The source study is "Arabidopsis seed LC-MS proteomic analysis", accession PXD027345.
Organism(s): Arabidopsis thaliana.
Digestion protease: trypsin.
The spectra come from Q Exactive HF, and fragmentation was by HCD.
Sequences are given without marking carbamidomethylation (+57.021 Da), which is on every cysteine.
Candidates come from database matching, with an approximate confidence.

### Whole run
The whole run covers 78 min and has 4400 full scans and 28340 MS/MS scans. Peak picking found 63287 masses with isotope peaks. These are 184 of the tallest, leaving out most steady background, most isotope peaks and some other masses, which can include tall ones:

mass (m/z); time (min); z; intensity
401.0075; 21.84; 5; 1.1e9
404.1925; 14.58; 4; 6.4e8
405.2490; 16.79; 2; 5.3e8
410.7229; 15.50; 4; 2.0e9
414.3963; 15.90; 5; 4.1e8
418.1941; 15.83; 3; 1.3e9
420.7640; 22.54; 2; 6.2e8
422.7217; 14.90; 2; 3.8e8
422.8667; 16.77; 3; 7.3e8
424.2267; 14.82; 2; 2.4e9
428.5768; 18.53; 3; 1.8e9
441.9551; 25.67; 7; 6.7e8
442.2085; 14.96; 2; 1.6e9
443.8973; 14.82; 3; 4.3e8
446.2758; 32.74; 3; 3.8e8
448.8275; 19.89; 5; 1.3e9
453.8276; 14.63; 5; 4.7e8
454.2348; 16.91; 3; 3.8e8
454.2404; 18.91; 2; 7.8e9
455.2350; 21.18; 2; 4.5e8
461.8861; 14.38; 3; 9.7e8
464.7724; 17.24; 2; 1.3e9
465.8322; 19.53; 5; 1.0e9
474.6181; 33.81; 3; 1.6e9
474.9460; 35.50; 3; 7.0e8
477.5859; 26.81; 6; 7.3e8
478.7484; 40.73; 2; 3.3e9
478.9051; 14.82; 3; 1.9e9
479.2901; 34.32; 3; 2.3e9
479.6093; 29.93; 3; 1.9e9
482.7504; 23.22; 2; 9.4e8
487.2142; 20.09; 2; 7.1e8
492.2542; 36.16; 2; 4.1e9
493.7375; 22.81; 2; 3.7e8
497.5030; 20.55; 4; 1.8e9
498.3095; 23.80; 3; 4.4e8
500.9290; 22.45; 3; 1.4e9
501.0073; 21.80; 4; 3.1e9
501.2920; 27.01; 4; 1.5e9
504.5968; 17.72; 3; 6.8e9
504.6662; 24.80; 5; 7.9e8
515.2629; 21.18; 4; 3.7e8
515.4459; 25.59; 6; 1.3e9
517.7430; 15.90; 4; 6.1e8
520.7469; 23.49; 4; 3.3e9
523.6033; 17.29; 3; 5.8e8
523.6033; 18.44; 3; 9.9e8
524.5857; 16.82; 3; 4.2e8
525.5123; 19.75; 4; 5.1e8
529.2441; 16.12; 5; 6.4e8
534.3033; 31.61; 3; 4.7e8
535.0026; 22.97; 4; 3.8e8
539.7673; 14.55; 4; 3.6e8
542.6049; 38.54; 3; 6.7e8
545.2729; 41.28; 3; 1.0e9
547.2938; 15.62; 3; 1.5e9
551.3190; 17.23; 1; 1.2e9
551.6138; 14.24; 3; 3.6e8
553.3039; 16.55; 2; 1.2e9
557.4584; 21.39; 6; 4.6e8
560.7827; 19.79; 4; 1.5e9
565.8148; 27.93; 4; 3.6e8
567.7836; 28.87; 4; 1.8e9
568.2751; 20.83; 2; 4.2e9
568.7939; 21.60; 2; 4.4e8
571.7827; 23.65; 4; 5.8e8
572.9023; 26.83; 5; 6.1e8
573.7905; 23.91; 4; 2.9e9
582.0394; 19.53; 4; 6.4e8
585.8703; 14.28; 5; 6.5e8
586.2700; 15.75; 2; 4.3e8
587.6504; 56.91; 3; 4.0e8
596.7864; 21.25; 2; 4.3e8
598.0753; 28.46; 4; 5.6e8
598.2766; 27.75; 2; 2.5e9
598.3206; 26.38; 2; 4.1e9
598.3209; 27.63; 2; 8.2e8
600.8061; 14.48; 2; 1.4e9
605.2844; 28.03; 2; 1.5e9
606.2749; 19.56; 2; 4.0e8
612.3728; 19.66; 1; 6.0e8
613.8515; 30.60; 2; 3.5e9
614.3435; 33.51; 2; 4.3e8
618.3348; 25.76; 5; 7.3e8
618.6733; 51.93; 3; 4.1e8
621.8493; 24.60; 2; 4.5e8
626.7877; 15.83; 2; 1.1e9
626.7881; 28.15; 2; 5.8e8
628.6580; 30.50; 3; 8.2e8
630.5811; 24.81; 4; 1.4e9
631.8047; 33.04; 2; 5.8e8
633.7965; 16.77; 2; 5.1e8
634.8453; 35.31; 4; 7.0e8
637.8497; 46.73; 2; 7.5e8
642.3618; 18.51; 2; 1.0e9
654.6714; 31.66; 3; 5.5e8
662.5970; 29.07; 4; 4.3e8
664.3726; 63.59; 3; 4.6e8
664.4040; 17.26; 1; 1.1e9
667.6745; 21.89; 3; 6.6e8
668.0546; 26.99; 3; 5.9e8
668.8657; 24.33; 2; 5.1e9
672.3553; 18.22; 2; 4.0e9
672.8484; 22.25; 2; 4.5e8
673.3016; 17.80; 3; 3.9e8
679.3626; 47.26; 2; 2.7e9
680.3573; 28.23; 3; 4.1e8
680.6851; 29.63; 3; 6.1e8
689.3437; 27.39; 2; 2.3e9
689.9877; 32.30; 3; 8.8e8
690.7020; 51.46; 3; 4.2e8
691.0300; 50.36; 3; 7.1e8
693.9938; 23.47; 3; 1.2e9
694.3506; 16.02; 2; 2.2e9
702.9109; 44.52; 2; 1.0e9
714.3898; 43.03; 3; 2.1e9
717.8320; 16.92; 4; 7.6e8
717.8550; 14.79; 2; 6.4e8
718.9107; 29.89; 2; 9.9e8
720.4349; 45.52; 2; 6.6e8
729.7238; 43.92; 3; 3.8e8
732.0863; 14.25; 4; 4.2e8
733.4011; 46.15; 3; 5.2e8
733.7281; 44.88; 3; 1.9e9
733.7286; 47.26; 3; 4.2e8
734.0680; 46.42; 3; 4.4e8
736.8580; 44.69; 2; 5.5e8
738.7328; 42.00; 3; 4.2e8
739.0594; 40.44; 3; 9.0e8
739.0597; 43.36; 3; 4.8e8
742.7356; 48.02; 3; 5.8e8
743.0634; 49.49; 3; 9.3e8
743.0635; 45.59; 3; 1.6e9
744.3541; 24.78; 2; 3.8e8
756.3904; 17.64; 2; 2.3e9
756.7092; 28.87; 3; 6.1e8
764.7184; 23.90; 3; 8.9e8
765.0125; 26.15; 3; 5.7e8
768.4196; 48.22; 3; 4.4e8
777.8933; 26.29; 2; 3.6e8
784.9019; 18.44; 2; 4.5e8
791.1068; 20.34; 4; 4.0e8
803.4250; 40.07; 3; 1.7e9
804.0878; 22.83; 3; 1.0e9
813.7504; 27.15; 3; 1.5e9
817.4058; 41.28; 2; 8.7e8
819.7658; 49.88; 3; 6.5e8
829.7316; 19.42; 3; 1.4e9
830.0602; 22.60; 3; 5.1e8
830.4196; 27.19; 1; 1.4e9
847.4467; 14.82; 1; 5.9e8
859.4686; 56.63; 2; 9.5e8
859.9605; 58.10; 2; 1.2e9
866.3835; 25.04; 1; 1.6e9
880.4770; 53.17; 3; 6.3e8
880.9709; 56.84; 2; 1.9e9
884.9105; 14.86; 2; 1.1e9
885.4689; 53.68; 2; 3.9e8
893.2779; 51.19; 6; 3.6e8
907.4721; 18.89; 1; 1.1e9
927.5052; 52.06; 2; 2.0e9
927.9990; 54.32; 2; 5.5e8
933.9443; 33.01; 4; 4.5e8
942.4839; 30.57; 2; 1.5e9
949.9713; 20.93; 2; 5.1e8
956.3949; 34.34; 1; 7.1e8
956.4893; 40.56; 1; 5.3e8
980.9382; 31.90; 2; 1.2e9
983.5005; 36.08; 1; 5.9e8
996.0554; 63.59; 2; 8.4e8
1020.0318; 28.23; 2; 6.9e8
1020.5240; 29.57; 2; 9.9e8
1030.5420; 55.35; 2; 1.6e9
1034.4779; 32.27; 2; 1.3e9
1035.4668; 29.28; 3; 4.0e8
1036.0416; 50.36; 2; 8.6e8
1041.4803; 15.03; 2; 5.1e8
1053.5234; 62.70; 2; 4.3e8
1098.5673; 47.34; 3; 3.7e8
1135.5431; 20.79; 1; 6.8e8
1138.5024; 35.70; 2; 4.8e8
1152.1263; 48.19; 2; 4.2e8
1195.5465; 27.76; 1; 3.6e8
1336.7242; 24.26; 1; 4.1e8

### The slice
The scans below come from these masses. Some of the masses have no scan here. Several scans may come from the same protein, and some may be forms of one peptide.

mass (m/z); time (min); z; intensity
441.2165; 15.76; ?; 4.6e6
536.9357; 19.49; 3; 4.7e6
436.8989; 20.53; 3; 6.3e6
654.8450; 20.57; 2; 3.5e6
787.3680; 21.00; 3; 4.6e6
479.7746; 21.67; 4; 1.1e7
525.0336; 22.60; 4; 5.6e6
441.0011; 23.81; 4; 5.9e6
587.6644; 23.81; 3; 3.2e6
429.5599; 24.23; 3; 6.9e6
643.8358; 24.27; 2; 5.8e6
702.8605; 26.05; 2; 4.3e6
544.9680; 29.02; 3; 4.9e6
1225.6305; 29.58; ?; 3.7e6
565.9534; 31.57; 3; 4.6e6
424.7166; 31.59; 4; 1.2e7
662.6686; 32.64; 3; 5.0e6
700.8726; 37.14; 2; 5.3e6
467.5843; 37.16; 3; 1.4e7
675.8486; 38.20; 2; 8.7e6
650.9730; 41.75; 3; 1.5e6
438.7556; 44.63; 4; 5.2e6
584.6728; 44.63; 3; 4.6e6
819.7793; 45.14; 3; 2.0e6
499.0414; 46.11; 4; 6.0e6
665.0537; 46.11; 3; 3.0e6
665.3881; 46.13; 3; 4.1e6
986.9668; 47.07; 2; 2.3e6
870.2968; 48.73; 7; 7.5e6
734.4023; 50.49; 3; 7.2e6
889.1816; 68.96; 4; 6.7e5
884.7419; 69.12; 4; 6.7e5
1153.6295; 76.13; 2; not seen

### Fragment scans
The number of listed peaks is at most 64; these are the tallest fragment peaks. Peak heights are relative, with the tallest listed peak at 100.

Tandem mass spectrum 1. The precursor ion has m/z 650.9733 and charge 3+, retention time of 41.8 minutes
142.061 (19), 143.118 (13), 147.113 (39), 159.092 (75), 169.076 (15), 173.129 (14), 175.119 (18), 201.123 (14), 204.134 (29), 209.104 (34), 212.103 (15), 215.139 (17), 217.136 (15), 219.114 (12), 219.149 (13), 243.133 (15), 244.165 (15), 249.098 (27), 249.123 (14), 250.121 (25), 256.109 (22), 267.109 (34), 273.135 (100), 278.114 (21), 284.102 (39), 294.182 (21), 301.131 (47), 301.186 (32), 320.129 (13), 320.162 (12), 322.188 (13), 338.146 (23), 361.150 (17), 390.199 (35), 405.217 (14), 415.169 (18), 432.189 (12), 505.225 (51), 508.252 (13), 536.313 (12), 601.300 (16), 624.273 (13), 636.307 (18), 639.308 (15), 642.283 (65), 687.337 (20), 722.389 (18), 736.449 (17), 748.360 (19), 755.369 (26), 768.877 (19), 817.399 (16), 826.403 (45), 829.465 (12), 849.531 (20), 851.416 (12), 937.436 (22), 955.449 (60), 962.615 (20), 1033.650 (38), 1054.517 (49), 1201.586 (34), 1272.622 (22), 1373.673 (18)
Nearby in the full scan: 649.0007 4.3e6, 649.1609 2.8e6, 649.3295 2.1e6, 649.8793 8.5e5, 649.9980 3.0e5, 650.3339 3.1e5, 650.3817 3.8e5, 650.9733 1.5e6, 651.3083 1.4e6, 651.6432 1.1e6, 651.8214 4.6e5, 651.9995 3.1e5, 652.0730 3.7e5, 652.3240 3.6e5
Candidate peptides:
  NWNYTAFVEAIHN[+0.9840]GEGK - 99%
Protein: Pyruvate decarboxylase 2 (PDC2, Q9FFT4)
Identified fragments: 147.113: y1, 159.092: imm W, 204.134: y2, 219.114: internal AF, 250.121: internal NY-CO, 273.135: a2, 278.114: internal NY, 284.102: b2-NH3, 301.131: b2, 320.162: internal TAF, 322.188: internal AIH, 390.199: y4, 415.169: b3, 505.225: y5, 601.300: y11++, 624.273: y6-H2O, 642.283: y6, 687.337: y13++, 755.369: y7, 768.877: y14++, 826.403: y8, 937.436: y9-H2O, 955.449: y9, 1054.517: y10, 1201.586: y11, 1272.622: y12, 1373.673: y13

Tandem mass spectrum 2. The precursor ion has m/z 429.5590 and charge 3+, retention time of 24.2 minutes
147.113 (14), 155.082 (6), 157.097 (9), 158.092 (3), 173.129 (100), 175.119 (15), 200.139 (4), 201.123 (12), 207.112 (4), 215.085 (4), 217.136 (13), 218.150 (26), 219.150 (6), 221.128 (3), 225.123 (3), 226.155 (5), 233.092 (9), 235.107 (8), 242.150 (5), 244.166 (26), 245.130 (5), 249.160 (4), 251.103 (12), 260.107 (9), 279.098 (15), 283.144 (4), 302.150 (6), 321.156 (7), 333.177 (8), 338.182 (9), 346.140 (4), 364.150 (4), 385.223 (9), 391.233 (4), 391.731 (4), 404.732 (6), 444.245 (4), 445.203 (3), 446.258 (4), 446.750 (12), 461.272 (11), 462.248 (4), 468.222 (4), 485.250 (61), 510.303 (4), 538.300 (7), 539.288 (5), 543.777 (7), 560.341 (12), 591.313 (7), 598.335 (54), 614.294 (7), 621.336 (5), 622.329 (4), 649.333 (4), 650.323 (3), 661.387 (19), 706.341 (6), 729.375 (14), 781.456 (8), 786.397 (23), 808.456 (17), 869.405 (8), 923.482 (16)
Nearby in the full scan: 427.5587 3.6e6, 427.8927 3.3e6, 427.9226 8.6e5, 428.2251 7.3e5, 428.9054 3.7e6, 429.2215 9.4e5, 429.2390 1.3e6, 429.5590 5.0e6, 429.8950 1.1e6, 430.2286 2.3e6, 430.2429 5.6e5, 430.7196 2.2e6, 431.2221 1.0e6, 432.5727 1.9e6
Candidate peptides:
  SLYDFTVKDAK - 99%
Protein: Probable phospholipid hydroperoxide glutathione peroxidase 6, mitochondrial (GPX6, O48646)
Identified fragments: 147.113: y1, 173.129: a2, 200.139: y2-H2O, 201.123: b2, 218.150: y2, 333.177: y3, 346.140: internal DFT-H2O, 364.150: internal DFT, 404.732: y7++, 444.245: y4-NH3, 461.272: y4, 462.248: y8++, 543.777: y9++, 560.341: y5, 591.313: y10-H2O++, 661.387: y6, 808.456: y7, 923.482: y8
Another precursor seems to contribute: AGMIFYR, charge 2, m/z 429.22; its peaks: 175.119: y1, 260.107: b3, 338.182: y2, 485.250: y3, 598.335: y4, 729.375: y5, 786.397: y6

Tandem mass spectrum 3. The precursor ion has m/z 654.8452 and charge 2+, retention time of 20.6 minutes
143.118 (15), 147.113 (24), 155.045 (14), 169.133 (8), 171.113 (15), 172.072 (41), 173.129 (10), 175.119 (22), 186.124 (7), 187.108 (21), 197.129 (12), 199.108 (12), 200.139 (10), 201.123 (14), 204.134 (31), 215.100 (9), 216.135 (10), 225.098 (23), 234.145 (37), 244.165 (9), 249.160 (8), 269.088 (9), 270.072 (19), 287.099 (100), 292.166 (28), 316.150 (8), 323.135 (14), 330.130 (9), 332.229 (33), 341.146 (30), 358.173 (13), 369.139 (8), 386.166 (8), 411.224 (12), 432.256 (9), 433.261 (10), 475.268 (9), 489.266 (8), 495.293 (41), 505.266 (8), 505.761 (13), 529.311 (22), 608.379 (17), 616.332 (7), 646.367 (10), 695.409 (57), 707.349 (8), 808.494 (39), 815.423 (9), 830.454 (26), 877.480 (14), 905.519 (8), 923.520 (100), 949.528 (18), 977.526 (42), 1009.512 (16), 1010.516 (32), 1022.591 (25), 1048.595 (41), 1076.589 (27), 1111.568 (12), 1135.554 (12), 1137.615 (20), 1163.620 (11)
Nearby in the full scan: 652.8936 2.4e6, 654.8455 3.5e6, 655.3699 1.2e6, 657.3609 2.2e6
Candidate peptides:
  GNDVDLSIYKGK - 99%
Protein: Probable phospholipid hydroperoxide glutathione peroxidase 6, mitochondrial (GPX6, O48646)
Identified fragments: 147.113: y1, 155.045: b2-NH3, 172.072: b2, 173.129: internal LS-CO, 186.124: y2-H2O, 187.108: y2-NH3, 201.123: internal LS, 204.134: y2, 269.088: b3-H2O, 270.072: b3-NH3, 287.099: b3, 292.166: internal YK, 316.150: internal DLS, 330.130: internal DVD, 332.229: y3, 358.173: a4, 369.139: b4-NH3, 386.166: b4, 495.293: y4, 608.379: y5, 695.409: y6, 808.494: y7, 923.520: y8, 1022.591: y9, 1137.615: y10

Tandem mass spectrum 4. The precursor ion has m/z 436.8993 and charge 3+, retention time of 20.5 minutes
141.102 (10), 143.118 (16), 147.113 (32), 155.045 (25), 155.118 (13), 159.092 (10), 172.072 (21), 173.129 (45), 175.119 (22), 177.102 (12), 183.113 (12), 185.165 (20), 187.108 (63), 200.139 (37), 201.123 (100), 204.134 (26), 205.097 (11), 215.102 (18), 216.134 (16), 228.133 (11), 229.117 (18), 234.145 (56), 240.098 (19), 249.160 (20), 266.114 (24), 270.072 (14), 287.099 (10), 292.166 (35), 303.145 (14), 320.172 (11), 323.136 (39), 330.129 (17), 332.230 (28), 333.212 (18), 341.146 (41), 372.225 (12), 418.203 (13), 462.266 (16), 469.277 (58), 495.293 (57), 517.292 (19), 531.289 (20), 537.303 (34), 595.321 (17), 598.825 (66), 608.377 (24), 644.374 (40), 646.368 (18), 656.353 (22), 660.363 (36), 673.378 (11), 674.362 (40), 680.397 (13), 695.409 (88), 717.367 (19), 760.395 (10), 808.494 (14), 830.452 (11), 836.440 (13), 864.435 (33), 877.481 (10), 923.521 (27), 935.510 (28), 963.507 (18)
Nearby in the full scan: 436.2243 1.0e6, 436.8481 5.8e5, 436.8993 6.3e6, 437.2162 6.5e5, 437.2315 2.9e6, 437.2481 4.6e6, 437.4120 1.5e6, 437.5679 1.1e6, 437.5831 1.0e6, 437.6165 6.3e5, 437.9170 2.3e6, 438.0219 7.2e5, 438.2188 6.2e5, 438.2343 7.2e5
Same neutral mass as scan 3, in a different charge state and at about the same time. Recurring here: that scan's y1, y2, y3, y4, y5, y6, y7 and y8.
Candidate peptides:
  GNDVDLSIYKGK - 99%
Protein: Probable phospholipid hydroperoxide glutathione peroxidase 6, mitochondrial (GPX6, O48646)
Identified fragments: 147.113: y1, 155.045: b2-NH3, 172.072: b2, 187.108: y2-NH3, 204.134: y2, 270.072: b3-NH3, 287.099: b3, 330.129: internal DVD, 332.230: y3, 462.266: y8++, 495.293: y4, 608.377: y5, 695.409: y6, 808.494: y7, 923.521: y8
Another precursor seems to contribute: LYRPGSVGFVSK, charge 3, m/z 437.25; its peaks: 234.145: y2, 333.212: y3, 537.303: y5, 674.362: b6, 830.452: b8, 877.481: y9

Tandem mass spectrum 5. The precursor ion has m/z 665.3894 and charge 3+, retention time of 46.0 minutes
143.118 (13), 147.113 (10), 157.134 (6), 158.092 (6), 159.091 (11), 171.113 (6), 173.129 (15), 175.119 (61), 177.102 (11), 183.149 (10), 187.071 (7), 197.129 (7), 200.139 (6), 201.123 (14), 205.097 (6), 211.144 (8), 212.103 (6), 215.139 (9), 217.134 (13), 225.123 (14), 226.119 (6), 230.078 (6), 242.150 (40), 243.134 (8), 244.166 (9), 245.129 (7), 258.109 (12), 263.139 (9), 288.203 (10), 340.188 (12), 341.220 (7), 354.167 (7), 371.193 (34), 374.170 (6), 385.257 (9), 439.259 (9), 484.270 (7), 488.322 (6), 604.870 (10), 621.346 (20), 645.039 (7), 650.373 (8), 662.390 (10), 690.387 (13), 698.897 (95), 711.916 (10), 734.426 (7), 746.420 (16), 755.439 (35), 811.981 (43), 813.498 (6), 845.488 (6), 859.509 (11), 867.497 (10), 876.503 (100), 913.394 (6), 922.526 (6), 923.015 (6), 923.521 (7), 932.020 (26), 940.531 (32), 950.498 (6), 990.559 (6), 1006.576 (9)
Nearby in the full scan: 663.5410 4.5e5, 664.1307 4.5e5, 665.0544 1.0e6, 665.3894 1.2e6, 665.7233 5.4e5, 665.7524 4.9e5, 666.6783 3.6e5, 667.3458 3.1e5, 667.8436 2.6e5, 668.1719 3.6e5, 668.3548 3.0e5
Candidate peptides:
  IQEILPHRFPFLLVDR via the M+1 peak - 99%
Protein: 3-hydroxyacyl-[acyl-carrier-protein] dehydratase (At5g10160, Q9LX13)
Identified fragments: 158.092: y1-NH3, 175.119: y1, 183.149: internal LP-CO, 211.144: internal LP, 215.139: internal EI-CO, 217.134: internal FP-CO, 225.123: b2-NH3, 242.150: b2, 243.134: internal EI, 245.129: internal FP, 258.109: internal QE, 354.167: b3-NH3, 371.193: b3, 650.373: y10++, 690.387: y11-NH3++, 698.897: y11++, 755.439: y12++, 811.981: y13++, 859.509: y7, 867.497: y14-H2O++, 876.503: y14++, 932.020: y15-NH3++, 940.531: y15++, 1006.576: y8

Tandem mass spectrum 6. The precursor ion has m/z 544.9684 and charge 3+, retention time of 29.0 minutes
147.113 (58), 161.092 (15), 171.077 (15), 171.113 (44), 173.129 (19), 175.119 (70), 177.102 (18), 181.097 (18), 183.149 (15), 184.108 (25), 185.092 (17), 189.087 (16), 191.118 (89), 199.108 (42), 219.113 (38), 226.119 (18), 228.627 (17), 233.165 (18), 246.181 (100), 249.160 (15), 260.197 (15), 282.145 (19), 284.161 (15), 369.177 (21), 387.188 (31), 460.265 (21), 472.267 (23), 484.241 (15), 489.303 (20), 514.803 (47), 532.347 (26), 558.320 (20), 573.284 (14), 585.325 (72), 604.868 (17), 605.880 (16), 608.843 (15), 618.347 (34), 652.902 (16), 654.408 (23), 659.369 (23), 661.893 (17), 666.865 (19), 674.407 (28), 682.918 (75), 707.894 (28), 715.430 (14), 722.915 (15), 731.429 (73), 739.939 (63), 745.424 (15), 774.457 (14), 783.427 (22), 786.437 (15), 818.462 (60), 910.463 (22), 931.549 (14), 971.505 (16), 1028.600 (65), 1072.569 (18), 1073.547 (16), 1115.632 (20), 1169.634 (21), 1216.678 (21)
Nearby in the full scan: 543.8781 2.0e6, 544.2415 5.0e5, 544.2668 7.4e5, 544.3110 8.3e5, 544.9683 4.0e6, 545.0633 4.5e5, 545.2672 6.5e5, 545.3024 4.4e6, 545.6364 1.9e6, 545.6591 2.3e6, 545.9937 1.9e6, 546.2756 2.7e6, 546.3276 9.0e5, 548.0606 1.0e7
Candidate peptides:
  FAPTTSPLSIEKDVK - 99%
Protein: Probable phospholipid hydroperoxide glutathione peroxidase 6, mitochondrial (GPX6, O48646)
Identified fragments: 147.113: y1, 161.092: internal TS-CO, 171.077: internal TS-H2O, 171.113: internal PT-CO, 181.097: internal PT-H2O, 185.092: internal SP, 189.087: internal TS, 191.118: a2, 199.108: internal PT, 219.113: b2, 246.181: y2, 387.188: internal PTTS, 472.267: y13+++, 484.241: internal PTTSP, 489.303: y4, 514.803: y9++, 558.320: y10++, 608.843: y11++, 618.347: y5, 659.369: y12++, 707.894: y13++, 731.429: y6, 818.462: y7, 931.549: y8, 1028.600: y9, 1115.632: y10, 1216.678: y11

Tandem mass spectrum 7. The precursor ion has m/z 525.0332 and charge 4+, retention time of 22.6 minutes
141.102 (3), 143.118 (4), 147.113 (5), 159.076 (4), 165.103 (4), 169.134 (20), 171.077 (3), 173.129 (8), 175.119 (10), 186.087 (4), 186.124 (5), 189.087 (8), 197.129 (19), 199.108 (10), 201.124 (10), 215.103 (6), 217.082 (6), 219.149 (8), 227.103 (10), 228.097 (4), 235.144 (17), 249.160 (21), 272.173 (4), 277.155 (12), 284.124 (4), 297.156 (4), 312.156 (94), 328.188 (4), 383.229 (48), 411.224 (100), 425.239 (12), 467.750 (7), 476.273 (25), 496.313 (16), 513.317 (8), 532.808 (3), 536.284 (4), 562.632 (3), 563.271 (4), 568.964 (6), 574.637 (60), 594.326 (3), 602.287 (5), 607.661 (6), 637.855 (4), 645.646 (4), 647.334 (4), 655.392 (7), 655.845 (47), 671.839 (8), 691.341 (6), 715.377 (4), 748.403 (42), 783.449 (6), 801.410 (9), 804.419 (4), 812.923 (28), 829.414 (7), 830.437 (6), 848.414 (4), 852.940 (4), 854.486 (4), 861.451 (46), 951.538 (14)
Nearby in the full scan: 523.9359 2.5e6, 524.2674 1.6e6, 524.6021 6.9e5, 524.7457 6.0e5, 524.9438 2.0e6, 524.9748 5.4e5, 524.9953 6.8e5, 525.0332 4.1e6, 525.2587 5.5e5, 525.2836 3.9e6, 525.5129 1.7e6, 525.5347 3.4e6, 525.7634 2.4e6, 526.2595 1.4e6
Candidate peptides:
  IYVPEGKPLRDNPNESLR - 90%
Protein: Pyruvate decarboxylase 2 (PDC2, Q9FFT4)
Identified fragments: 175.119: y1, 249.160: a2, 277.155: b2, 284.124: internal PEG, 574.637: y15+++, 607.661: y16+++, 647.334: y11-NH3++, 655.845: y11++, 715.377: y6, 748.403: y13++, 812.923: y14++, 829.414: y7, 852.940: b15-H2O++, 861.451: y15++

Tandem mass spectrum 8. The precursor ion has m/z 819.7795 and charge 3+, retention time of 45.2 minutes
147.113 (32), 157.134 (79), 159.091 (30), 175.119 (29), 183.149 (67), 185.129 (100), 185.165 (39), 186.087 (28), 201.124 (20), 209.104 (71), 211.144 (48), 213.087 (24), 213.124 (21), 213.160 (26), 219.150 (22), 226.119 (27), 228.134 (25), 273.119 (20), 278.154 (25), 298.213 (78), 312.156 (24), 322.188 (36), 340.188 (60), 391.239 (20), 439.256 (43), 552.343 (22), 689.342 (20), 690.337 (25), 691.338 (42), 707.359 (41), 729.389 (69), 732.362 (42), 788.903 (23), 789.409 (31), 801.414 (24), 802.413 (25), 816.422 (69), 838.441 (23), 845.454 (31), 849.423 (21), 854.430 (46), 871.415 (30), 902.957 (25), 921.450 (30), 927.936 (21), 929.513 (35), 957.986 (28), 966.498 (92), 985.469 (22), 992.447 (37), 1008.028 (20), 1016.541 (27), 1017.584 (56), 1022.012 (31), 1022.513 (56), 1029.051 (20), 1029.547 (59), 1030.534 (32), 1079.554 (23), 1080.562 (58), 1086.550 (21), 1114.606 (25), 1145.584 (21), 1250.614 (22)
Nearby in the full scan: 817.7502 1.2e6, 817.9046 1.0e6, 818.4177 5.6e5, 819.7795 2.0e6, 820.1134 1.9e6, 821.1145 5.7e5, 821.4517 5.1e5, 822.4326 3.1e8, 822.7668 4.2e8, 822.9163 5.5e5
Candidate peptides:
  AIIVQPDRVTIGNGPAFGCVLMK via the M+1 peak - 98%
Protein: Pyruvate decarboxylase 2 (PDC2, Q9FFT4)
Identified fragments: 147.113: y1, 157.134: a2, 185.129: b2, 226.119: internal GPA, 278.154: y2, 298.213: b3, 391.239: y3, 690.337: y6-NH3, 691.338: y6-NH3 isotope, 707.359: y6, 854.430: y7, 957.986: y18-NH3++, 966.498: y18++, 1022.012: y19-NH3++, 1022.513: y9, 1030.534: y19++, 1079.554: y10, 1080.562: y10 isotope, 1250.614: y12

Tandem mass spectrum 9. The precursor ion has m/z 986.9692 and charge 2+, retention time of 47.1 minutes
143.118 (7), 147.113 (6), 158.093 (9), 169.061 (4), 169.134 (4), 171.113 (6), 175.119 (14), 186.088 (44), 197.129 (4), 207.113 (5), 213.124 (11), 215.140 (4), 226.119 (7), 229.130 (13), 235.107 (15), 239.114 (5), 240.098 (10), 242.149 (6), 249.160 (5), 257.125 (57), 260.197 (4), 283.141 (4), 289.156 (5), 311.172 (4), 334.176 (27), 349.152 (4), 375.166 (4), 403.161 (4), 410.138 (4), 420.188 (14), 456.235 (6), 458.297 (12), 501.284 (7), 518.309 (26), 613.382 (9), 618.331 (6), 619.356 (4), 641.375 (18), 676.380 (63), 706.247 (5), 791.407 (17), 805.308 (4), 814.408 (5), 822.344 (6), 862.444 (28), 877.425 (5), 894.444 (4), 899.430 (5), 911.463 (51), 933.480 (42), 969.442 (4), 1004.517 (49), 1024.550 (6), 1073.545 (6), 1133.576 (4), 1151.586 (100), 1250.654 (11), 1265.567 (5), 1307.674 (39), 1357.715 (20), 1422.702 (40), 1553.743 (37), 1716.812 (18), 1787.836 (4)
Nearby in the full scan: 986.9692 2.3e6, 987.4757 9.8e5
Candidate peptides:
  NAAYMDGVFAAADGTPFVR - 99%
Protein: Amine oxidase (T4C9.130, Q9STI2)
Identified fragments: 158.093: a2, 169.061: b2-NH3, 175.119: y1, 186.088: b2, 207.113: internal AY-CO, 229.130: a3, 235.107: internal AY, 239.114: b3-H2O, 240.098: b3-NH3, 257.125: b3, 403.161: b4-NH3, 410.138: internal YMD, 420.188: b4, 501.284: y4-NH3, 518.309: y4, 619.356: y5, 676.380: y6, 706.247: b7-NH3, 791.407: y7, 822.344: b8, 862.444: y8, 933.480: y9, 1004.517: y10, 1133.576: y11-H2O, 1151.586: y11, 1250.654: y12, 1307.674: y13, 1422.702: y14, 1553.743: y15, 1716.812: y16, 1787.836: y17

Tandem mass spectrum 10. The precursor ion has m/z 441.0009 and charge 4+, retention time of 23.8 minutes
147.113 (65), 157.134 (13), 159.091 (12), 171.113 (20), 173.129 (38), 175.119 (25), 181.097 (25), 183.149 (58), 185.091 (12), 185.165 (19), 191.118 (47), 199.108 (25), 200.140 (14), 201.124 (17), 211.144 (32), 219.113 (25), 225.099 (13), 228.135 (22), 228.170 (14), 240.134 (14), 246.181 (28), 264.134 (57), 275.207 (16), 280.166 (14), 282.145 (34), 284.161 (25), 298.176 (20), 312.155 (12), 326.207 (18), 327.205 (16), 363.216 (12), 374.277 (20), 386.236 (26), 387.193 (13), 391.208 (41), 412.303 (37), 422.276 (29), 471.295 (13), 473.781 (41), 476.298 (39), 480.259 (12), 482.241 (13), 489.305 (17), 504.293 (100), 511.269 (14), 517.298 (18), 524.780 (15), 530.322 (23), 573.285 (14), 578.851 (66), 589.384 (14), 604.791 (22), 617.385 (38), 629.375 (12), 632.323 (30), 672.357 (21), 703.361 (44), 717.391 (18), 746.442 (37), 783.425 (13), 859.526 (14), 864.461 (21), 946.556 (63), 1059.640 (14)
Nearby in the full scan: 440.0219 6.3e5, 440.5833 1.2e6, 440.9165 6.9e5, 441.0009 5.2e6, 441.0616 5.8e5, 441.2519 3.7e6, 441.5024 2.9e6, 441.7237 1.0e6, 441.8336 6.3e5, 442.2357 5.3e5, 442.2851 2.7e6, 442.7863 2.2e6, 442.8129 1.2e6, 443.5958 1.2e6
Compared with scan 6, this peptide measures about 128.09 Da heavier. The peaks in common include that scan's b2 and y1. Shifted by that mass: that scan's y2 to 374.277 (y3 here), y5 to 746.442 (y6 here), y6 to 859.526 (y7 here), y7 to 946.556 (y8 here), y8 to 1059.640 (y9 here).
Candidate peptides:
  FAPTTSPLSIEKDVKK - 99%
Protein: Probable phospholipid hydroperoxide glutathione peroxidase 6, mitochondrial (GPX6, O48646)
Identified fragments: 147.113: y1, 191.118: a2, 219.113: b2, 275.207: y2, 280.166: internal SPL-H2O, 298.176: internal SPL, 374.277: y3, 386.236: y10+++, 471.295: y4-H2O, 473.781: y8++, 489.305: y4, 530.322: y9++, 578.851: y10++, 746.442: y6, 859.526: y7, 946.556: y8, 1059.640: y9
Another precursor seems to contribute: RYAILADDGVVK, charge 3, m/z 440.58; its peaks: 246.181: y2, 391.208: b3, 504.293: b4, 517.298: y5, 632.323: y6, 703.361: y7

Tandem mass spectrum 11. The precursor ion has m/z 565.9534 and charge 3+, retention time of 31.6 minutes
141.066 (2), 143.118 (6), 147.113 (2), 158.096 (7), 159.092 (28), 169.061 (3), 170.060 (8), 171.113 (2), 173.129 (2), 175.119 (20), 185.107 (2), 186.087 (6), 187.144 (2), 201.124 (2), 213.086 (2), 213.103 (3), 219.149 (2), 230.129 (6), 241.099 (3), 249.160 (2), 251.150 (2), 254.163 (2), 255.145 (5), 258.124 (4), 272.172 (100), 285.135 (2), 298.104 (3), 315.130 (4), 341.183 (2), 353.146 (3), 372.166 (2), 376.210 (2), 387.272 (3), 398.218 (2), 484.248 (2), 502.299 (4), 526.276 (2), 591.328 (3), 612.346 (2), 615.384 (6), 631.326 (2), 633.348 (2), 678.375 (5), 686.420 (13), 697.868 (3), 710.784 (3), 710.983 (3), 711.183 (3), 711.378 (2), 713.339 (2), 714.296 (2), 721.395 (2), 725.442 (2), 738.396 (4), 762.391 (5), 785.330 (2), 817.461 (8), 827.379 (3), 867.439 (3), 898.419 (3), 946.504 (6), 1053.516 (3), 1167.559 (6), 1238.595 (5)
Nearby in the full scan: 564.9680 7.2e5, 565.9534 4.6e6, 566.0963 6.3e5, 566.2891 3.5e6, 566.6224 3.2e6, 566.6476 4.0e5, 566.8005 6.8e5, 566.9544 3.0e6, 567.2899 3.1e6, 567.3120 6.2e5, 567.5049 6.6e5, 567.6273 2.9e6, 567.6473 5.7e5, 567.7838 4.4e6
Candidate peptides:
  WANWEFHLKPDPR - 99%
Protein: Amine oxidase (T4C9.130, Q9STI2)
Identified fragments: 159.092: imm W, 175.119: y1, 186.087: internal AN, 213.086: internal PD, 230.129: a2, 251.150: internal HL, 254.163: y2-H2O, 255.145: y2-NH3, 258.124: b2, 272.172: y2, 285.135: internal FH, 341.183: internal KPD, 372.166: b3, 398.218: internal FHL, 484.248: y4, 612.346: y5

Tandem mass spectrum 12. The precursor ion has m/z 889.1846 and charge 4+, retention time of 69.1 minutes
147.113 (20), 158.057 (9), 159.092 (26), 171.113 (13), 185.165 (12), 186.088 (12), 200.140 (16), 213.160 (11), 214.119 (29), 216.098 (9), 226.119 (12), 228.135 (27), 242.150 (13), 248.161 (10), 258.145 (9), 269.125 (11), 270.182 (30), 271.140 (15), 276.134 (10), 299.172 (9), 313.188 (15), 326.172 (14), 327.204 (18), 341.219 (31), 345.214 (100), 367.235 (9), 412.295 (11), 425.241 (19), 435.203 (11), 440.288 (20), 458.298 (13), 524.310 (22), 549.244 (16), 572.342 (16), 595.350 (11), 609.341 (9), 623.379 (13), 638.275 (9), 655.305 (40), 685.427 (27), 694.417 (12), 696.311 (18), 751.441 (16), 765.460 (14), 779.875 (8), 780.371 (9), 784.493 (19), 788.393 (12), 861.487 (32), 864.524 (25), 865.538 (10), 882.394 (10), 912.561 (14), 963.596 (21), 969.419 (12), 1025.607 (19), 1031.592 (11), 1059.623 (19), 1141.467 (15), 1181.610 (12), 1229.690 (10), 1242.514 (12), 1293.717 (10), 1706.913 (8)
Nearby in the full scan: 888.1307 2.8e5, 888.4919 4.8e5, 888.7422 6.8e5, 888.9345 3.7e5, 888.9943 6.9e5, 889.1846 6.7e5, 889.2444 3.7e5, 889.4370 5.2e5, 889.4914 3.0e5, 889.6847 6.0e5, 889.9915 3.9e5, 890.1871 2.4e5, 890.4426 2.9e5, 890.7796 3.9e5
Candidate peptides:
  VNVLFQHIQNMLSSESAVLAETGDSWFNCQK via the M+1 peak - 80%
  VNVLFQHIQN[+0.9840]MLSSESAVLAETGDSWFNCQK - 5%
  anything else - 15%
The 1 Da shift has two readings: isotope or deamidation.
Protein: Pyruvate decarboxylase 2 (PDC2, Q9FFT4)
Identified fragments for the leading candidate: 147.113: y1, 159.092: imm W, 214.119: b2, 258.145: y2-NH3, 313.188: b3, 435.203: y3, 549.244: y4, 696.311: y5, 882.394: y6, 969.419: y7, 1141.467: y9, 1242.514: y10

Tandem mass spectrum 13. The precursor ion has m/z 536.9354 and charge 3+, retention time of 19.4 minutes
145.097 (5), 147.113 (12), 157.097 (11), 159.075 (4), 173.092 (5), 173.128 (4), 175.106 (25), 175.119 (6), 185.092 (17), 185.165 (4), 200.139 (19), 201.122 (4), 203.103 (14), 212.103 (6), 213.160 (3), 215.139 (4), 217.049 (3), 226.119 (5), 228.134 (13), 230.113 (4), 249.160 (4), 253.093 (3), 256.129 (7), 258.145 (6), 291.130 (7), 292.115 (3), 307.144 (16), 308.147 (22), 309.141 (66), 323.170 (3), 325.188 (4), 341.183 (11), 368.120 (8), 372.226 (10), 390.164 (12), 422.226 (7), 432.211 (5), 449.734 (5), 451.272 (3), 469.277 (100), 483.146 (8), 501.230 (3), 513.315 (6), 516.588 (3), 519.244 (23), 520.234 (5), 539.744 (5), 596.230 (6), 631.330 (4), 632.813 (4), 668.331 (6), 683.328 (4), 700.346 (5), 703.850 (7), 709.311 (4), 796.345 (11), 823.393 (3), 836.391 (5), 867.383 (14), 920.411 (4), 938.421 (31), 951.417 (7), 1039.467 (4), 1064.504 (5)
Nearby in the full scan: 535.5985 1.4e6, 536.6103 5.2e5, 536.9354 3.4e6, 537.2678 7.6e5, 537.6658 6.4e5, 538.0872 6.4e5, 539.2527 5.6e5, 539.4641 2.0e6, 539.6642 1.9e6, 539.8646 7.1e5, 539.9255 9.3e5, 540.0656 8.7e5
Candidate peptides:
  TTAASLLDHDDPPQK - 99%
Protein: Amine oxidase (T4C9.130, Q9STI2)
Identified fragments: 147.113: y1, 175.106: a2, 185.092: b2-H2O, 203.103: b2, 212.103: internal AAS-H2O, 230.113: internal AAS, 256.129: b3-H2O, 258.145: y2-NH3, 323.170: internal PPQ, 368.120: internal DHD, 372.226: y3, 432.211: b5, 469.277: y4, 483.146: internal DHDD, 632.813: y11++, 668.331: y12++, 703.850: y13++, 836.391: y7, 951.417: y8, 1064.504: y9

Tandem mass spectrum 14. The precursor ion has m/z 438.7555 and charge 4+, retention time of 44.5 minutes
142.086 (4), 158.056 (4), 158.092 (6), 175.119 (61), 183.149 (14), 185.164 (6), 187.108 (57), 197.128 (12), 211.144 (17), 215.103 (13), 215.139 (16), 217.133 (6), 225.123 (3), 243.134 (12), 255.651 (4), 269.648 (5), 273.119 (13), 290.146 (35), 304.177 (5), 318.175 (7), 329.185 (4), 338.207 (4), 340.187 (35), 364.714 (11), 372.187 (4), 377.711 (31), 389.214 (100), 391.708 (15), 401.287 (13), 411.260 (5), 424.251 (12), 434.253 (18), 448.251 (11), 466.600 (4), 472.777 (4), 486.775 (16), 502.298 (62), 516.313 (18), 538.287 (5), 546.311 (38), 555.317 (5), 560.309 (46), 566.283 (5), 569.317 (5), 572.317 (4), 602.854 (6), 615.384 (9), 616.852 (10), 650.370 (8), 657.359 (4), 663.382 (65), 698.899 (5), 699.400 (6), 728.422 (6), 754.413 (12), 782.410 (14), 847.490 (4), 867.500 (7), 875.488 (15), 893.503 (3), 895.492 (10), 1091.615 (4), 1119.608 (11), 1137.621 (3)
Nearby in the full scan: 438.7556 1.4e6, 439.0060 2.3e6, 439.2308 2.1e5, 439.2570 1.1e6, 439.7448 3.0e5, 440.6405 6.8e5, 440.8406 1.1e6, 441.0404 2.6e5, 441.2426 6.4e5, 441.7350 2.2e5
Candidate peptides:
  EILPHRFPFLLVDR - 99%
Protein: 3-hydroxyacyl-[acyl-carrier-protein] dehydratase (At5g10160, Q9LX13)
Identified fragments: 158.092: y1-NH3, 175.119: y1, 183.149: internal LP-CO, 187.108: internal VD-CO, 211.144: internal LP, 215.103: internal VD, 215.139: a2, 225.123: b2-H2O, 243.134: b2, 273.119: y2-NH3, 290.146: y2, 304.177: internal RF, 338.207: b3-H2O, 364.714: b6-H2O++, 372.187: y3-NH3, 389.214: y3, 434.253: p-H2O++++, 486.775: b8-H2O++, 502.298: y4, 538.287: internal PHRF, 560.309: b9-H2O++, 569.317: b9++, 572.317: b5-H2O, 615.384: y5, 616.852: b10-H2O++, 650.370: y10++, 698.899: y11++, 699.400: y11++ isotope, 728.422: b6-H2O, 782.410: internal PHRFPF, 875.488: b7-H2O, 893.503: b7, 1119.608: b9-H2O, 1137.621: b9

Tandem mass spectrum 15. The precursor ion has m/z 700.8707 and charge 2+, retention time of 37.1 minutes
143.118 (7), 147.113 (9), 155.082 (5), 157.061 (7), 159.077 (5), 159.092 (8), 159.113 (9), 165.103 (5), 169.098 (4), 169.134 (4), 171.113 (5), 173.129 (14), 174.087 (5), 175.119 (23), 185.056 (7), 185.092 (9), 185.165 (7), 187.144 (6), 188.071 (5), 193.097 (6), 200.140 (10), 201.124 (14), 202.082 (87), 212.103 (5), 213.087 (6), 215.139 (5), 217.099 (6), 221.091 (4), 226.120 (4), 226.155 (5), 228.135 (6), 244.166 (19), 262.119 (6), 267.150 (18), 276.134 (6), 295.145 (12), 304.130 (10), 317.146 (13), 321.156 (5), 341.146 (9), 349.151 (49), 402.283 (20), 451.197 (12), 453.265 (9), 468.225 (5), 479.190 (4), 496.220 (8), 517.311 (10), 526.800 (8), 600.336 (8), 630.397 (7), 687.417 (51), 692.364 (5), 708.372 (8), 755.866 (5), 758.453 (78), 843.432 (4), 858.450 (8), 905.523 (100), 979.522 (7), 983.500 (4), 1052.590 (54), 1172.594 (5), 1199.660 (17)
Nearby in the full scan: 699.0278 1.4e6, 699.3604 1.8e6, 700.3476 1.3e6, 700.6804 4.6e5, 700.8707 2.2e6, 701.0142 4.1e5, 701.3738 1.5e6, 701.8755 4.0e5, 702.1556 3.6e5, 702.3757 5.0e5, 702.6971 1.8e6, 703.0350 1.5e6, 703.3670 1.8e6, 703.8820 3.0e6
Candidate peptides:
  SNFFFAGIDKVR - 99%
Protein: 3-hydroxyacyl-[acyl-carrier-protein] dehydratase (At5g10160, Q9LX13)
Identified fragments: 143.118: internal GI-CO, 171.113: internal GI, 174.087: a2, 175.119: y1, 185.056: b2-NH3, 202.082: b2, 262.119: internal NF, 267.150: internal FF-CO, 276.134: internal FAG, 295.145: internal FF, 321.156: a3, 349.151: b3, 402.283: y3, 453.265: y8++, 468.225: a4, 479.190: b4-NH3, 496.220: b4, 517.311: y4, 526.800: y9++, 600.336: y10++, 630.397: y5, 687.417: y6, 692.364: p-NH3++, 758.453: y7, 905.523: y8, 1052.590: y9, 1199.660: y10

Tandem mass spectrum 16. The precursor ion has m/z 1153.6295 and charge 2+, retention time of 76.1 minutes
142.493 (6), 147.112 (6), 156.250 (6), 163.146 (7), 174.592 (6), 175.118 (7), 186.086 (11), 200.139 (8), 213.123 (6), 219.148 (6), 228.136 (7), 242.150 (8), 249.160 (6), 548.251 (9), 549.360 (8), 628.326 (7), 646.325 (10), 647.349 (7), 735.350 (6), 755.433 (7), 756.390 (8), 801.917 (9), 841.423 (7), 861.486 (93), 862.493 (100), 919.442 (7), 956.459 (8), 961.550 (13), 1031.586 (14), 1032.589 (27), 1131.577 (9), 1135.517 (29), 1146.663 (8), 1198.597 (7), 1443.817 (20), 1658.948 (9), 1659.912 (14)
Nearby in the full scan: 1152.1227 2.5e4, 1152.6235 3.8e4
Candidate peptides: not identified

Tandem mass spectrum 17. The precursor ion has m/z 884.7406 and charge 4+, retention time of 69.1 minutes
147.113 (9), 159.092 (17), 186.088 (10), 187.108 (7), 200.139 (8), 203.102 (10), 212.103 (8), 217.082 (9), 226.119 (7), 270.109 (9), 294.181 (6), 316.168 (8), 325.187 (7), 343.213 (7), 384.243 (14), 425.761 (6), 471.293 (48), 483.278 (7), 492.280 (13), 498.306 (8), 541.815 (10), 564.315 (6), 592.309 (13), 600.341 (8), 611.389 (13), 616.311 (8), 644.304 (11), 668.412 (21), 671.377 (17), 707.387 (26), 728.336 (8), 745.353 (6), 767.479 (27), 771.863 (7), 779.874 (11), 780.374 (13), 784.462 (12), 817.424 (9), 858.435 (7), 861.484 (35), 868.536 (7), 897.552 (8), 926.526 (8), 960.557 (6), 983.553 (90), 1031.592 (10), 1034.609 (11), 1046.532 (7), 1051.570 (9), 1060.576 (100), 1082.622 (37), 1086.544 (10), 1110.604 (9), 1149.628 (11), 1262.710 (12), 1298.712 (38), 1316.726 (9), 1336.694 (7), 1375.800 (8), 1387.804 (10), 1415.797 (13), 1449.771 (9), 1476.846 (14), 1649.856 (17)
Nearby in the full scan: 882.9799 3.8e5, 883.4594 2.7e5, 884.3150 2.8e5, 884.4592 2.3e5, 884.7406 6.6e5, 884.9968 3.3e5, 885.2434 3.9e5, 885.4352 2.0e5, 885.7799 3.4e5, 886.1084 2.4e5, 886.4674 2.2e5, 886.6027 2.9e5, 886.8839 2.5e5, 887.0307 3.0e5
Candidate peptides:
  RLVEIGVTDVFSVPGDFNLTLLDHLIAEPNLK via the M+1 peak - 98%
Protein: Pyruvate decarboxylase 2 (PDC2, Q9FFT4)
Identified fragments: 147.113: y1, 187.108: internal SV, 212.103: internal PN, 217.082: internal TD, 270.109: internal PGD, 325.187: internal PNL, 384.243: b7++, 425.761: b8-H2O++, 471.293: y4, 483.278: b9-H2O++, 492.280: b9++, 498.306: b4, 541.815: b10++, 600.341: y5, 611.389: b5, 644.304: internal PGDFNL, 668.412: b6, 671.377: y6, 707.387: y19+++, 767.479: b7, 784.462: y7, 868.536: b8, 897.552: y8, 983.553: b9, 1034.609: y9, 1051.570: y19-H2O++, 1060.576: y19++, 1082.622: b10, 1149.628: y10, 1262.710: y11, 1298.712: b12-H2O, 1316.726: b12, 1375.800: y12, 1387.804: a13, 1415.797: b13, 1476.846: y13

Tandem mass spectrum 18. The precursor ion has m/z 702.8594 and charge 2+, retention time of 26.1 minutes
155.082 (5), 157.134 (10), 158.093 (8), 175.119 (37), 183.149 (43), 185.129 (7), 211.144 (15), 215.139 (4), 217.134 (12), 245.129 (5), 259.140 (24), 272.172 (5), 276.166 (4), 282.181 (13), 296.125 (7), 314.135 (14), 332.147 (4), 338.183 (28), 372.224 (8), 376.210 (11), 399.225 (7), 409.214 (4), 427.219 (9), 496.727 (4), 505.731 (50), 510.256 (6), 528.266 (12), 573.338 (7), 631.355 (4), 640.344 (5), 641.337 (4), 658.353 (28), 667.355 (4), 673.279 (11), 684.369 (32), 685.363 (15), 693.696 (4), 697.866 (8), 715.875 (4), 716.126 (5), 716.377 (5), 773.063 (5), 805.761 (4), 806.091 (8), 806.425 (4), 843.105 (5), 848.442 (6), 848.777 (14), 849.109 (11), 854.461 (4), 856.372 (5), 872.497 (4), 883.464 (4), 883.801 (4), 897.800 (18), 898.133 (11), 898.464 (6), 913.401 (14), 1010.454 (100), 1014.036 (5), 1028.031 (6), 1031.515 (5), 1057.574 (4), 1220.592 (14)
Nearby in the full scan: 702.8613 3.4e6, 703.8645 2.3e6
Candidate peptides:
  AIPIPGSTNTDYR - 99%
Protein: Amine oxidase (T4C9.130, Q9STI2)
Identified fragments: 157.134: a2, 158.093: y1-NH3, 175.119: y1, 185.129: b2, 282.181: b3, 338.183: y2, 496.727: y9-H2O++, 505.731: y9++, 856.372: y7, 913.401: y8, 1010.454: y9, 1220.592: y11

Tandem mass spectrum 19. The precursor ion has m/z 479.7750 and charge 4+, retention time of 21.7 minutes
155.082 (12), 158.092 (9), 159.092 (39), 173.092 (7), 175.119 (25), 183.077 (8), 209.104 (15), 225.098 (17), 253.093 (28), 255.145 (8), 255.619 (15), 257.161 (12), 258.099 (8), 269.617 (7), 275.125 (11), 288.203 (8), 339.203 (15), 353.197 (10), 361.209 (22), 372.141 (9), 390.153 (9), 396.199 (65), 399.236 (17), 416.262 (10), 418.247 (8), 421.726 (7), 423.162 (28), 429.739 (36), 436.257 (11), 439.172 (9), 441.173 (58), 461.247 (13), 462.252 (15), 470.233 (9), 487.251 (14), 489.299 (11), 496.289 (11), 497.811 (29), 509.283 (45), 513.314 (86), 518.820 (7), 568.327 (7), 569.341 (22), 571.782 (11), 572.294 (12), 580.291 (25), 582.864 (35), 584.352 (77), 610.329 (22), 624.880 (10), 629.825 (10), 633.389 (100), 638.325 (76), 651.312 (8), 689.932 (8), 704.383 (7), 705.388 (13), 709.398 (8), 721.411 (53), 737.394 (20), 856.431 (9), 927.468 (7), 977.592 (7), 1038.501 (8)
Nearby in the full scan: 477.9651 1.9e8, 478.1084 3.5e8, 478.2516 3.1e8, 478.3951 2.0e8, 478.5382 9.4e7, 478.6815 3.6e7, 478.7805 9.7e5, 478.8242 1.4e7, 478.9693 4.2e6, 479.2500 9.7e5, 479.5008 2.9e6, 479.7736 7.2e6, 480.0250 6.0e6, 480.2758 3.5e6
Candidate peptides:
  HSESPITGIPIREVRPK - 90%
Protein: Amine oxidase (T4C9.130, Q9STI2)
Identified fragments: 225.098: b2, 269.617: b5++, 399.236: internal IRE, 423.162: b4-H2O, 441.173: b4, 489.299: y8-NH3++, 496.289: internal PIRE, 497.811: y8++, 582.864: y10++, 624.880: y11-NH3++, 633.389: y11++, 651.312: b6, 689.932: y12++, 977.592: y8-NH3

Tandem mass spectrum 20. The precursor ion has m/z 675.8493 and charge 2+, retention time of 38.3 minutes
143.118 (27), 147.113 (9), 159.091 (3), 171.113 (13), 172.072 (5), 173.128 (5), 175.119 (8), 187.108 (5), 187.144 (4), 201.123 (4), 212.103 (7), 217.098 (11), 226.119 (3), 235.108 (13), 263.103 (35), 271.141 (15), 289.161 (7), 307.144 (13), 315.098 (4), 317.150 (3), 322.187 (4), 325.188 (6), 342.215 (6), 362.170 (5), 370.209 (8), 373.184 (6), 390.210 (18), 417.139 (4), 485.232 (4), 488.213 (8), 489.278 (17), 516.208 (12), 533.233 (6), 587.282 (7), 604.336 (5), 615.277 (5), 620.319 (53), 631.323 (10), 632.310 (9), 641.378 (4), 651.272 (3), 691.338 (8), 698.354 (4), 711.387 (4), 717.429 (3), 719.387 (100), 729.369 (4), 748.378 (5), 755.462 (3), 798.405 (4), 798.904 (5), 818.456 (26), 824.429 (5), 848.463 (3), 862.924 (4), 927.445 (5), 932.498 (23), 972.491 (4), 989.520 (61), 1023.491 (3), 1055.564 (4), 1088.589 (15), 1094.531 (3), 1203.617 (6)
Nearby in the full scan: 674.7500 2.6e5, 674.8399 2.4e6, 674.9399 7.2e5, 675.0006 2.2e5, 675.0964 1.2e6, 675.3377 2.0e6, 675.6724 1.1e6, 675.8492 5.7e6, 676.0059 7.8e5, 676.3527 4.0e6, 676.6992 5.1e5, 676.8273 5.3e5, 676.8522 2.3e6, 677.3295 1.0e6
Candidate peptides:
  FDVGNVVMVTGGR - 99%
Protein: Small ribosomal subunit protein eS4z (RPS4A, Q93VH9) (or a close relative)
Identified fragments: 172.072: internal GN, 173.128: internal VT-CO, 175.119: y1, 201.123: internal VT, 235.108: a2, 263.103: b2, 271.141: internal VGN, 289.161: y3, 362.170: b3, 370.209: internal VGNV, 373.184: y4-NH3, 390.210: y4, 489.278: y5, 516.208: b5-NH3, 533.233: b5, 615.277: b6-NH3, 620.319: y6, 632.310: b6, 719.387: y7, 818.456: y8, 932.498: y9, 972.491: y10-NH3, 989.520: y10, 1088.589: y11, 1203.617: y12

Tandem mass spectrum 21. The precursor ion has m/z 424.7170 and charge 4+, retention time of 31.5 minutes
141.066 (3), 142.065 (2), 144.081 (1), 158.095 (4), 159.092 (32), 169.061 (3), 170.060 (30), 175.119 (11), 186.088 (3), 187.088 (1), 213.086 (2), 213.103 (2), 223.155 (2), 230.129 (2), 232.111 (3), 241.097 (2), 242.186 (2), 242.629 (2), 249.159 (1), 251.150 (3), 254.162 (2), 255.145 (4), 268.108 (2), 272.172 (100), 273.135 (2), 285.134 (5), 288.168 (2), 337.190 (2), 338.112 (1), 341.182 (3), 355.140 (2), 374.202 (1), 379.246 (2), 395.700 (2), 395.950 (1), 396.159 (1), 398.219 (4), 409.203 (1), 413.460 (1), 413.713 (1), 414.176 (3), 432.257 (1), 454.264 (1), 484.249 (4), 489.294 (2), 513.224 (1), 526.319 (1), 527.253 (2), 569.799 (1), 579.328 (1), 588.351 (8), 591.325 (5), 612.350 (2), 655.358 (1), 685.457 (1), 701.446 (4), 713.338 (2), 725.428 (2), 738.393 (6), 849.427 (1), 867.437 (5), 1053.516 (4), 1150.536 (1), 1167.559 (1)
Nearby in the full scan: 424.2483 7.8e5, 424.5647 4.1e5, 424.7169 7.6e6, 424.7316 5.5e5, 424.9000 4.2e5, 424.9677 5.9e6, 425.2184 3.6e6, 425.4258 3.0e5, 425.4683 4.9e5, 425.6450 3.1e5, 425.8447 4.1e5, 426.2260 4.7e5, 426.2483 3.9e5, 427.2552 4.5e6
The same neutral mass as scan 11, in a different charge state and at about the same time. Shared peaks include scan 11's y1, y2, y4 and y5.
Candidate peptides:
  WANWEFHLKPDPR - 99%
Protein: Amine oxidase (T4C9.130, Q9STI2)
Identified fragments: 158.095: y1-NH3, 159.092: imm W, 175.119: y1, 186.088: internal AN, 213.086: internal PD, 223.155: internal HL-CO, 230.129: a2, 242.186: internal LK, 242.629: y4++, 251.150: internal HL, 254.162: y2-H2O, 255.145: y2-NH3, 272.172: y2, 285.134: internal FH, 288.168: y7+++, 337.190: y8+++, 341.182: internal KPD, 355.140: b3-NH3, 379.246: internal HLK, 398.219: internal FHL, 414.176: internal EFH, 454.264: internal LKPD, 484.249: y4, 569.799: y9++, 612.350: y5, 725.428: y6

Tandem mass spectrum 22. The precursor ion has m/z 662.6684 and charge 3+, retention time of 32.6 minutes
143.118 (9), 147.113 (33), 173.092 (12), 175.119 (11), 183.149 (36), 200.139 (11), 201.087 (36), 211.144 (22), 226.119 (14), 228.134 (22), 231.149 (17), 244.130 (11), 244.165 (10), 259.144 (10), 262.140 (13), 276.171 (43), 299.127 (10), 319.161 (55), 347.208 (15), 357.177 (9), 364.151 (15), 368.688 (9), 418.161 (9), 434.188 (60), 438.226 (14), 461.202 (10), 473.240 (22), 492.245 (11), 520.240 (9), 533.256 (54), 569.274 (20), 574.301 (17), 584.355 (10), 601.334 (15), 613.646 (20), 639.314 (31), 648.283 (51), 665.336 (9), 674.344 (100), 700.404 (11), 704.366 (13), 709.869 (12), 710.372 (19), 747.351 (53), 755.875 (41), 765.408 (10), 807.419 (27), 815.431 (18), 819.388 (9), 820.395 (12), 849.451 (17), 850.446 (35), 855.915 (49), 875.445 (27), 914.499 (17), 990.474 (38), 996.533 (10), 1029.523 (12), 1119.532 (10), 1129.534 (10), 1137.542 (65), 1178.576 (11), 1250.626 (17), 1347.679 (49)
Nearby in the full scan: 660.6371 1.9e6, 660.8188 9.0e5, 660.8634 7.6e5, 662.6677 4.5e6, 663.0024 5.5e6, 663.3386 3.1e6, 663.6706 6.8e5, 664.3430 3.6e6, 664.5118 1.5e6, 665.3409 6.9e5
Candidate peptides:
  FKAEYPIFDKVDVN[+0.9840]GDK - 99%
Protein: Probable phospholipid hydroperoxide glutathione peroxidase 6, mitochondrial (GPX6, O48646)
Identified fragments: 147.113: y1, 173.092: internal AE-CO, 183.149: internal PI-CO, 200.139: internal KA, 201.087: internal AE, 211.144: internal PI, 244.130: y2-H2O, 259.144: b2-NH3, 262.140: y2, 276.171: b2, 319.161: y3, 347.208: b3, 364.151: internal AEY, 368.688: b6++, 434.188: y4, 438.226: y8++, 461.202: internal AEYP, 473.240: internal PIFD, 492.245: internal KAEY, 533.256: y5, 569.274: y10++, 601.334: internal PIFDK, 613.646: y16+++, 639.314: b5, 648.283: y6, 665.336: y12-H2O++, 674.344: y12++, 700.404: internal PIFDKV, 747.351: y7, 755.875: y13++, 820.395: y14++, 849.451: b7, 855.915: y15++, 875.445: y8, 990.474: y9, 1119.532: y10-H2O, 1137.542: y10, 1250.626: y11, 1347.679: y12

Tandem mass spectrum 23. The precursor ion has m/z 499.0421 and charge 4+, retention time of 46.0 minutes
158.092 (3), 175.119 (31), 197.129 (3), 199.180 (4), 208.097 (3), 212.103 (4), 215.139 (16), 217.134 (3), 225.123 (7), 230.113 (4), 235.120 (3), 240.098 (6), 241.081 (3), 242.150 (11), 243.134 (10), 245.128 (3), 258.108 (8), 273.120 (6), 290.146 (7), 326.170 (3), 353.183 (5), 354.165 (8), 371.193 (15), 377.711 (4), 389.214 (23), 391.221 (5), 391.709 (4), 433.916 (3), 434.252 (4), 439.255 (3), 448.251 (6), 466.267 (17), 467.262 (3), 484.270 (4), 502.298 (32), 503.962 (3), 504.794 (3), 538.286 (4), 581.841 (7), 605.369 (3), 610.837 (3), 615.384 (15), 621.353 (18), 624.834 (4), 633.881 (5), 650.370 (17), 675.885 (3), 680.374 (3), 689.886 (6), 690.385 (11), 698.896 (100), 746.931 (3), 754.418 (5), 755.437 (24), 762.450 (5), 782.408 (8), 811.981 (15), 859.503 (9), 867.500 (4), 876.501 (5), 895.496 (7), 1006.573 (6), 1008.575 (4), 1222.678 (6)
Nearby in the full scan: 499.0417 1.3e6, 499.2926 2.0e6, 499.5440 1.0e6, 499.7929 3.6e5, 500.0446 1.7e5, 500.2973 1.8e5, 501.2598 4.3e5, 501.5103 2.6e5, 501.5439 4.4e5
Compared with scan 14, the neutral mass is about 241.15 Da heavier. Recurring here: scan 14's y1, y2, y3, y4, y5, y10++ and y11++. Moved by the same mass, divided by the ion's charge: that scan's b9++ to 689.886 (b11++ here).
Candidate peptides:
  IQEILPHRFPFLLVDR - 99%
Protein: 3-hydroxyacyl-[acyl-carrier-protein] dehydratase (At5g10160, Q9LX13)
Identified fragments: 158.092: y1-NH3, 175.119: y1, 215.139: internal EI-CO, 217.134: internal FP-CO, 225.123: b2-NH3, 230.113: internal QE-CO, 235.120: internal PH, 240.098: internal QE-H2O, 242.150: b2, 243.134: internal EI, 245.128: internal FP, 258.108: internal QE, 273.120: y2-NH3, 290.146: y2, 353.183: b3-H2O, 354.165: b3-NH3, 371.193: b3, 389.214: y3, 391.221: internal PHR, 433.916: y10+++, 466.267: y11+++, 502.298: y4, 503.962: y12+++, 538.286: internal PHRF, 581.841: y9++, 615.384: y5, 650.370: y10++, 689.886: b11++, 690.385: y11-NH3++, 698.896: y11++, 746.931: y12-NH3++, 755.437: y12++, 762.450: y6, 782.408: internal PHRFPF, 811.981: y13++, 859.503: y7, 867.500: y14-H2O++, 876.501: y14++, 1006.573: y8

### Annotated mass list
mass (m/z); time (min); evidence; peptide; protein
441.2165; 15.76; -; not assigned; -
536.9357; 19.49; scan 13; TTAASLLDHDDPPQK; T4C9.130
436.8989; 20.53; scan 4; GNDVDLSIYKGK; GPX6
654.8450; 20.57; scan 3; GNDVDLSIYKGK; GPX6
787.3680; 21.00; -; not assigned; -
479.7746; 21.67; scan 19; HSESPITGIPIREVRPK; T4C9.130
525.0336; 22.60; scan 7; IYVPEGKPLRDNPNESLR; PDC2
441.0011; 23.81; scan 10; FAPTTSPLSIEKDVKK; GPX6
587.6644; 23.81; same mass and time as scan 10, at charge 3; FAPTTSPLSIEKDVKK; GPX6
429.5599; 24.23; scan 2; SLYDFTVKDAK; GPX6
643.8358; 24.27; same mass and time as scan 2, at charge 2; SLYDFTVKDAK; GPX6
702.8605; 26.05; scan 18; AIPIPGSTNTDYR; T4C9.130
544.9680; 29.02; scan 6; FAPTTSPLSIEKDVK; GPX6
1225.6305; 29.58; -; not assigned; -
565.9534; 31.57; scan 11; WANWEFHLKPDPR; T4C9.130
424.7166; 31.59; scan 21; WANWEFHLKPDPR; T4C9.130
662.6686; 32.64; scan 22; FKAEYPIFDKVDVN[+0.9840]GDK; GPX6
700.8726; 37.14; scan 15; SNFFFAGIDKVR; 3-hydroxyacyl-[acyl-carrier-protein] dehydratase (Q9LX13)
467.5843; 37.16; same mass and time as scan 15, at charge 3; SNFFFAGIDKVR; 3-hydroxyacyl-[acyl-carrier-protein] dehydratase (Q9LX13)
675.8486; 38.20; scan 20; FDVGNVVMVTGGR; RPS4A (or a close relative)
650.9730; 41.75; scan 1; NWNYTAFVEAIHN[+0.9840]GEGK; PDC2
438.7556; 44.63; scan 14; EILPHRFPFLLVDR; 3-hydroxyacyl-[acyl-carrier-protein] dehydratase (Q9LX13)
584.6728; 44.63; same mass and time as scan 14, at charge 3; EILPHRFPFLLVDR; 3-hydroxyacyl-[acyl-carrier-protein] dehydratase (Q9LX13)
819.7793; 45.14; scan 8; AIIVQPDRVTIGNGPAFGCVLMK via the M+1 peak; PDC2
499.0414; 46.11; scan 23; IQEILPHRFPFLLVDR; 3-hydroxyacyl-[acyl-carrier-protein] dehydratase (Q9LX13)
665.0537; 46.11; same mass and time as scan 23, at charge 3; IQEILPHRFPFLLVDR; 3-hydroxyacyl-[acyl-carrier-protein] dehydratase (Q9LX13)
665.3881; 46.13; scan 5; IQEILPHRFPFLLVDR via the M+1 peak; 3-hydroxyacyl-[acyl-carrier-protein] dehydratase (Q9LX13)
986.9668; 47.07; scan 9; NAAYMDGVFAAADGTPFVR; T4C9.130
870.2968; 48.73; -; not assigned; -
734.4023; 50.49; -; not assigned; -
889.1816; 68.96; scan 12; VNVLFQHIQNMLSSESAVLAETGDSWFNCQK via the M+1 peak (uncertain); PDC2
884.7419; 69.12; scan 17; RLVEIGVTDVFSVPGDFNLTLLDHLIAEPNLK via the M+1 peak; PDC2
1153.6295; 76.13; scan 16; not assigned; -

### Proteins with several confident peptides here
- Scans 1, 7, 8, 12 and 17: 5 peptides of Pyruvate decarboxylase 2 (PDC2, Q9FFT4). These scans cover residues 54-85, 348-370, 393-441 and 530-546 of its 607 residues.
- Scans 2, 3, 4, 6, 10 and 22: 5 peptides of Probable phospholipid hydroperoxide glutathione peroxidase 6, mitochondrial (GPX6, O48646). These scans cover residues 72-94, 156-172 and 211-226 of its 232 residues.
- Scans 5, 14, 15 and 23: 3 peptides of 3-hydroxyacyl-[acyl-carrier-protein] dehydratase (At5g10160, Q9LX13). These scans cover residues 80-95 and 155-166 of its 219 residues.
- Scans 9, 11, 13, 18, 19 and 21: 5 peptides of Amine oxidase (T4C9.130, Q9STI2). These scans cover residues 285-297, 333-345, 415-433, 451-467 and 631-645 of its 756 residues.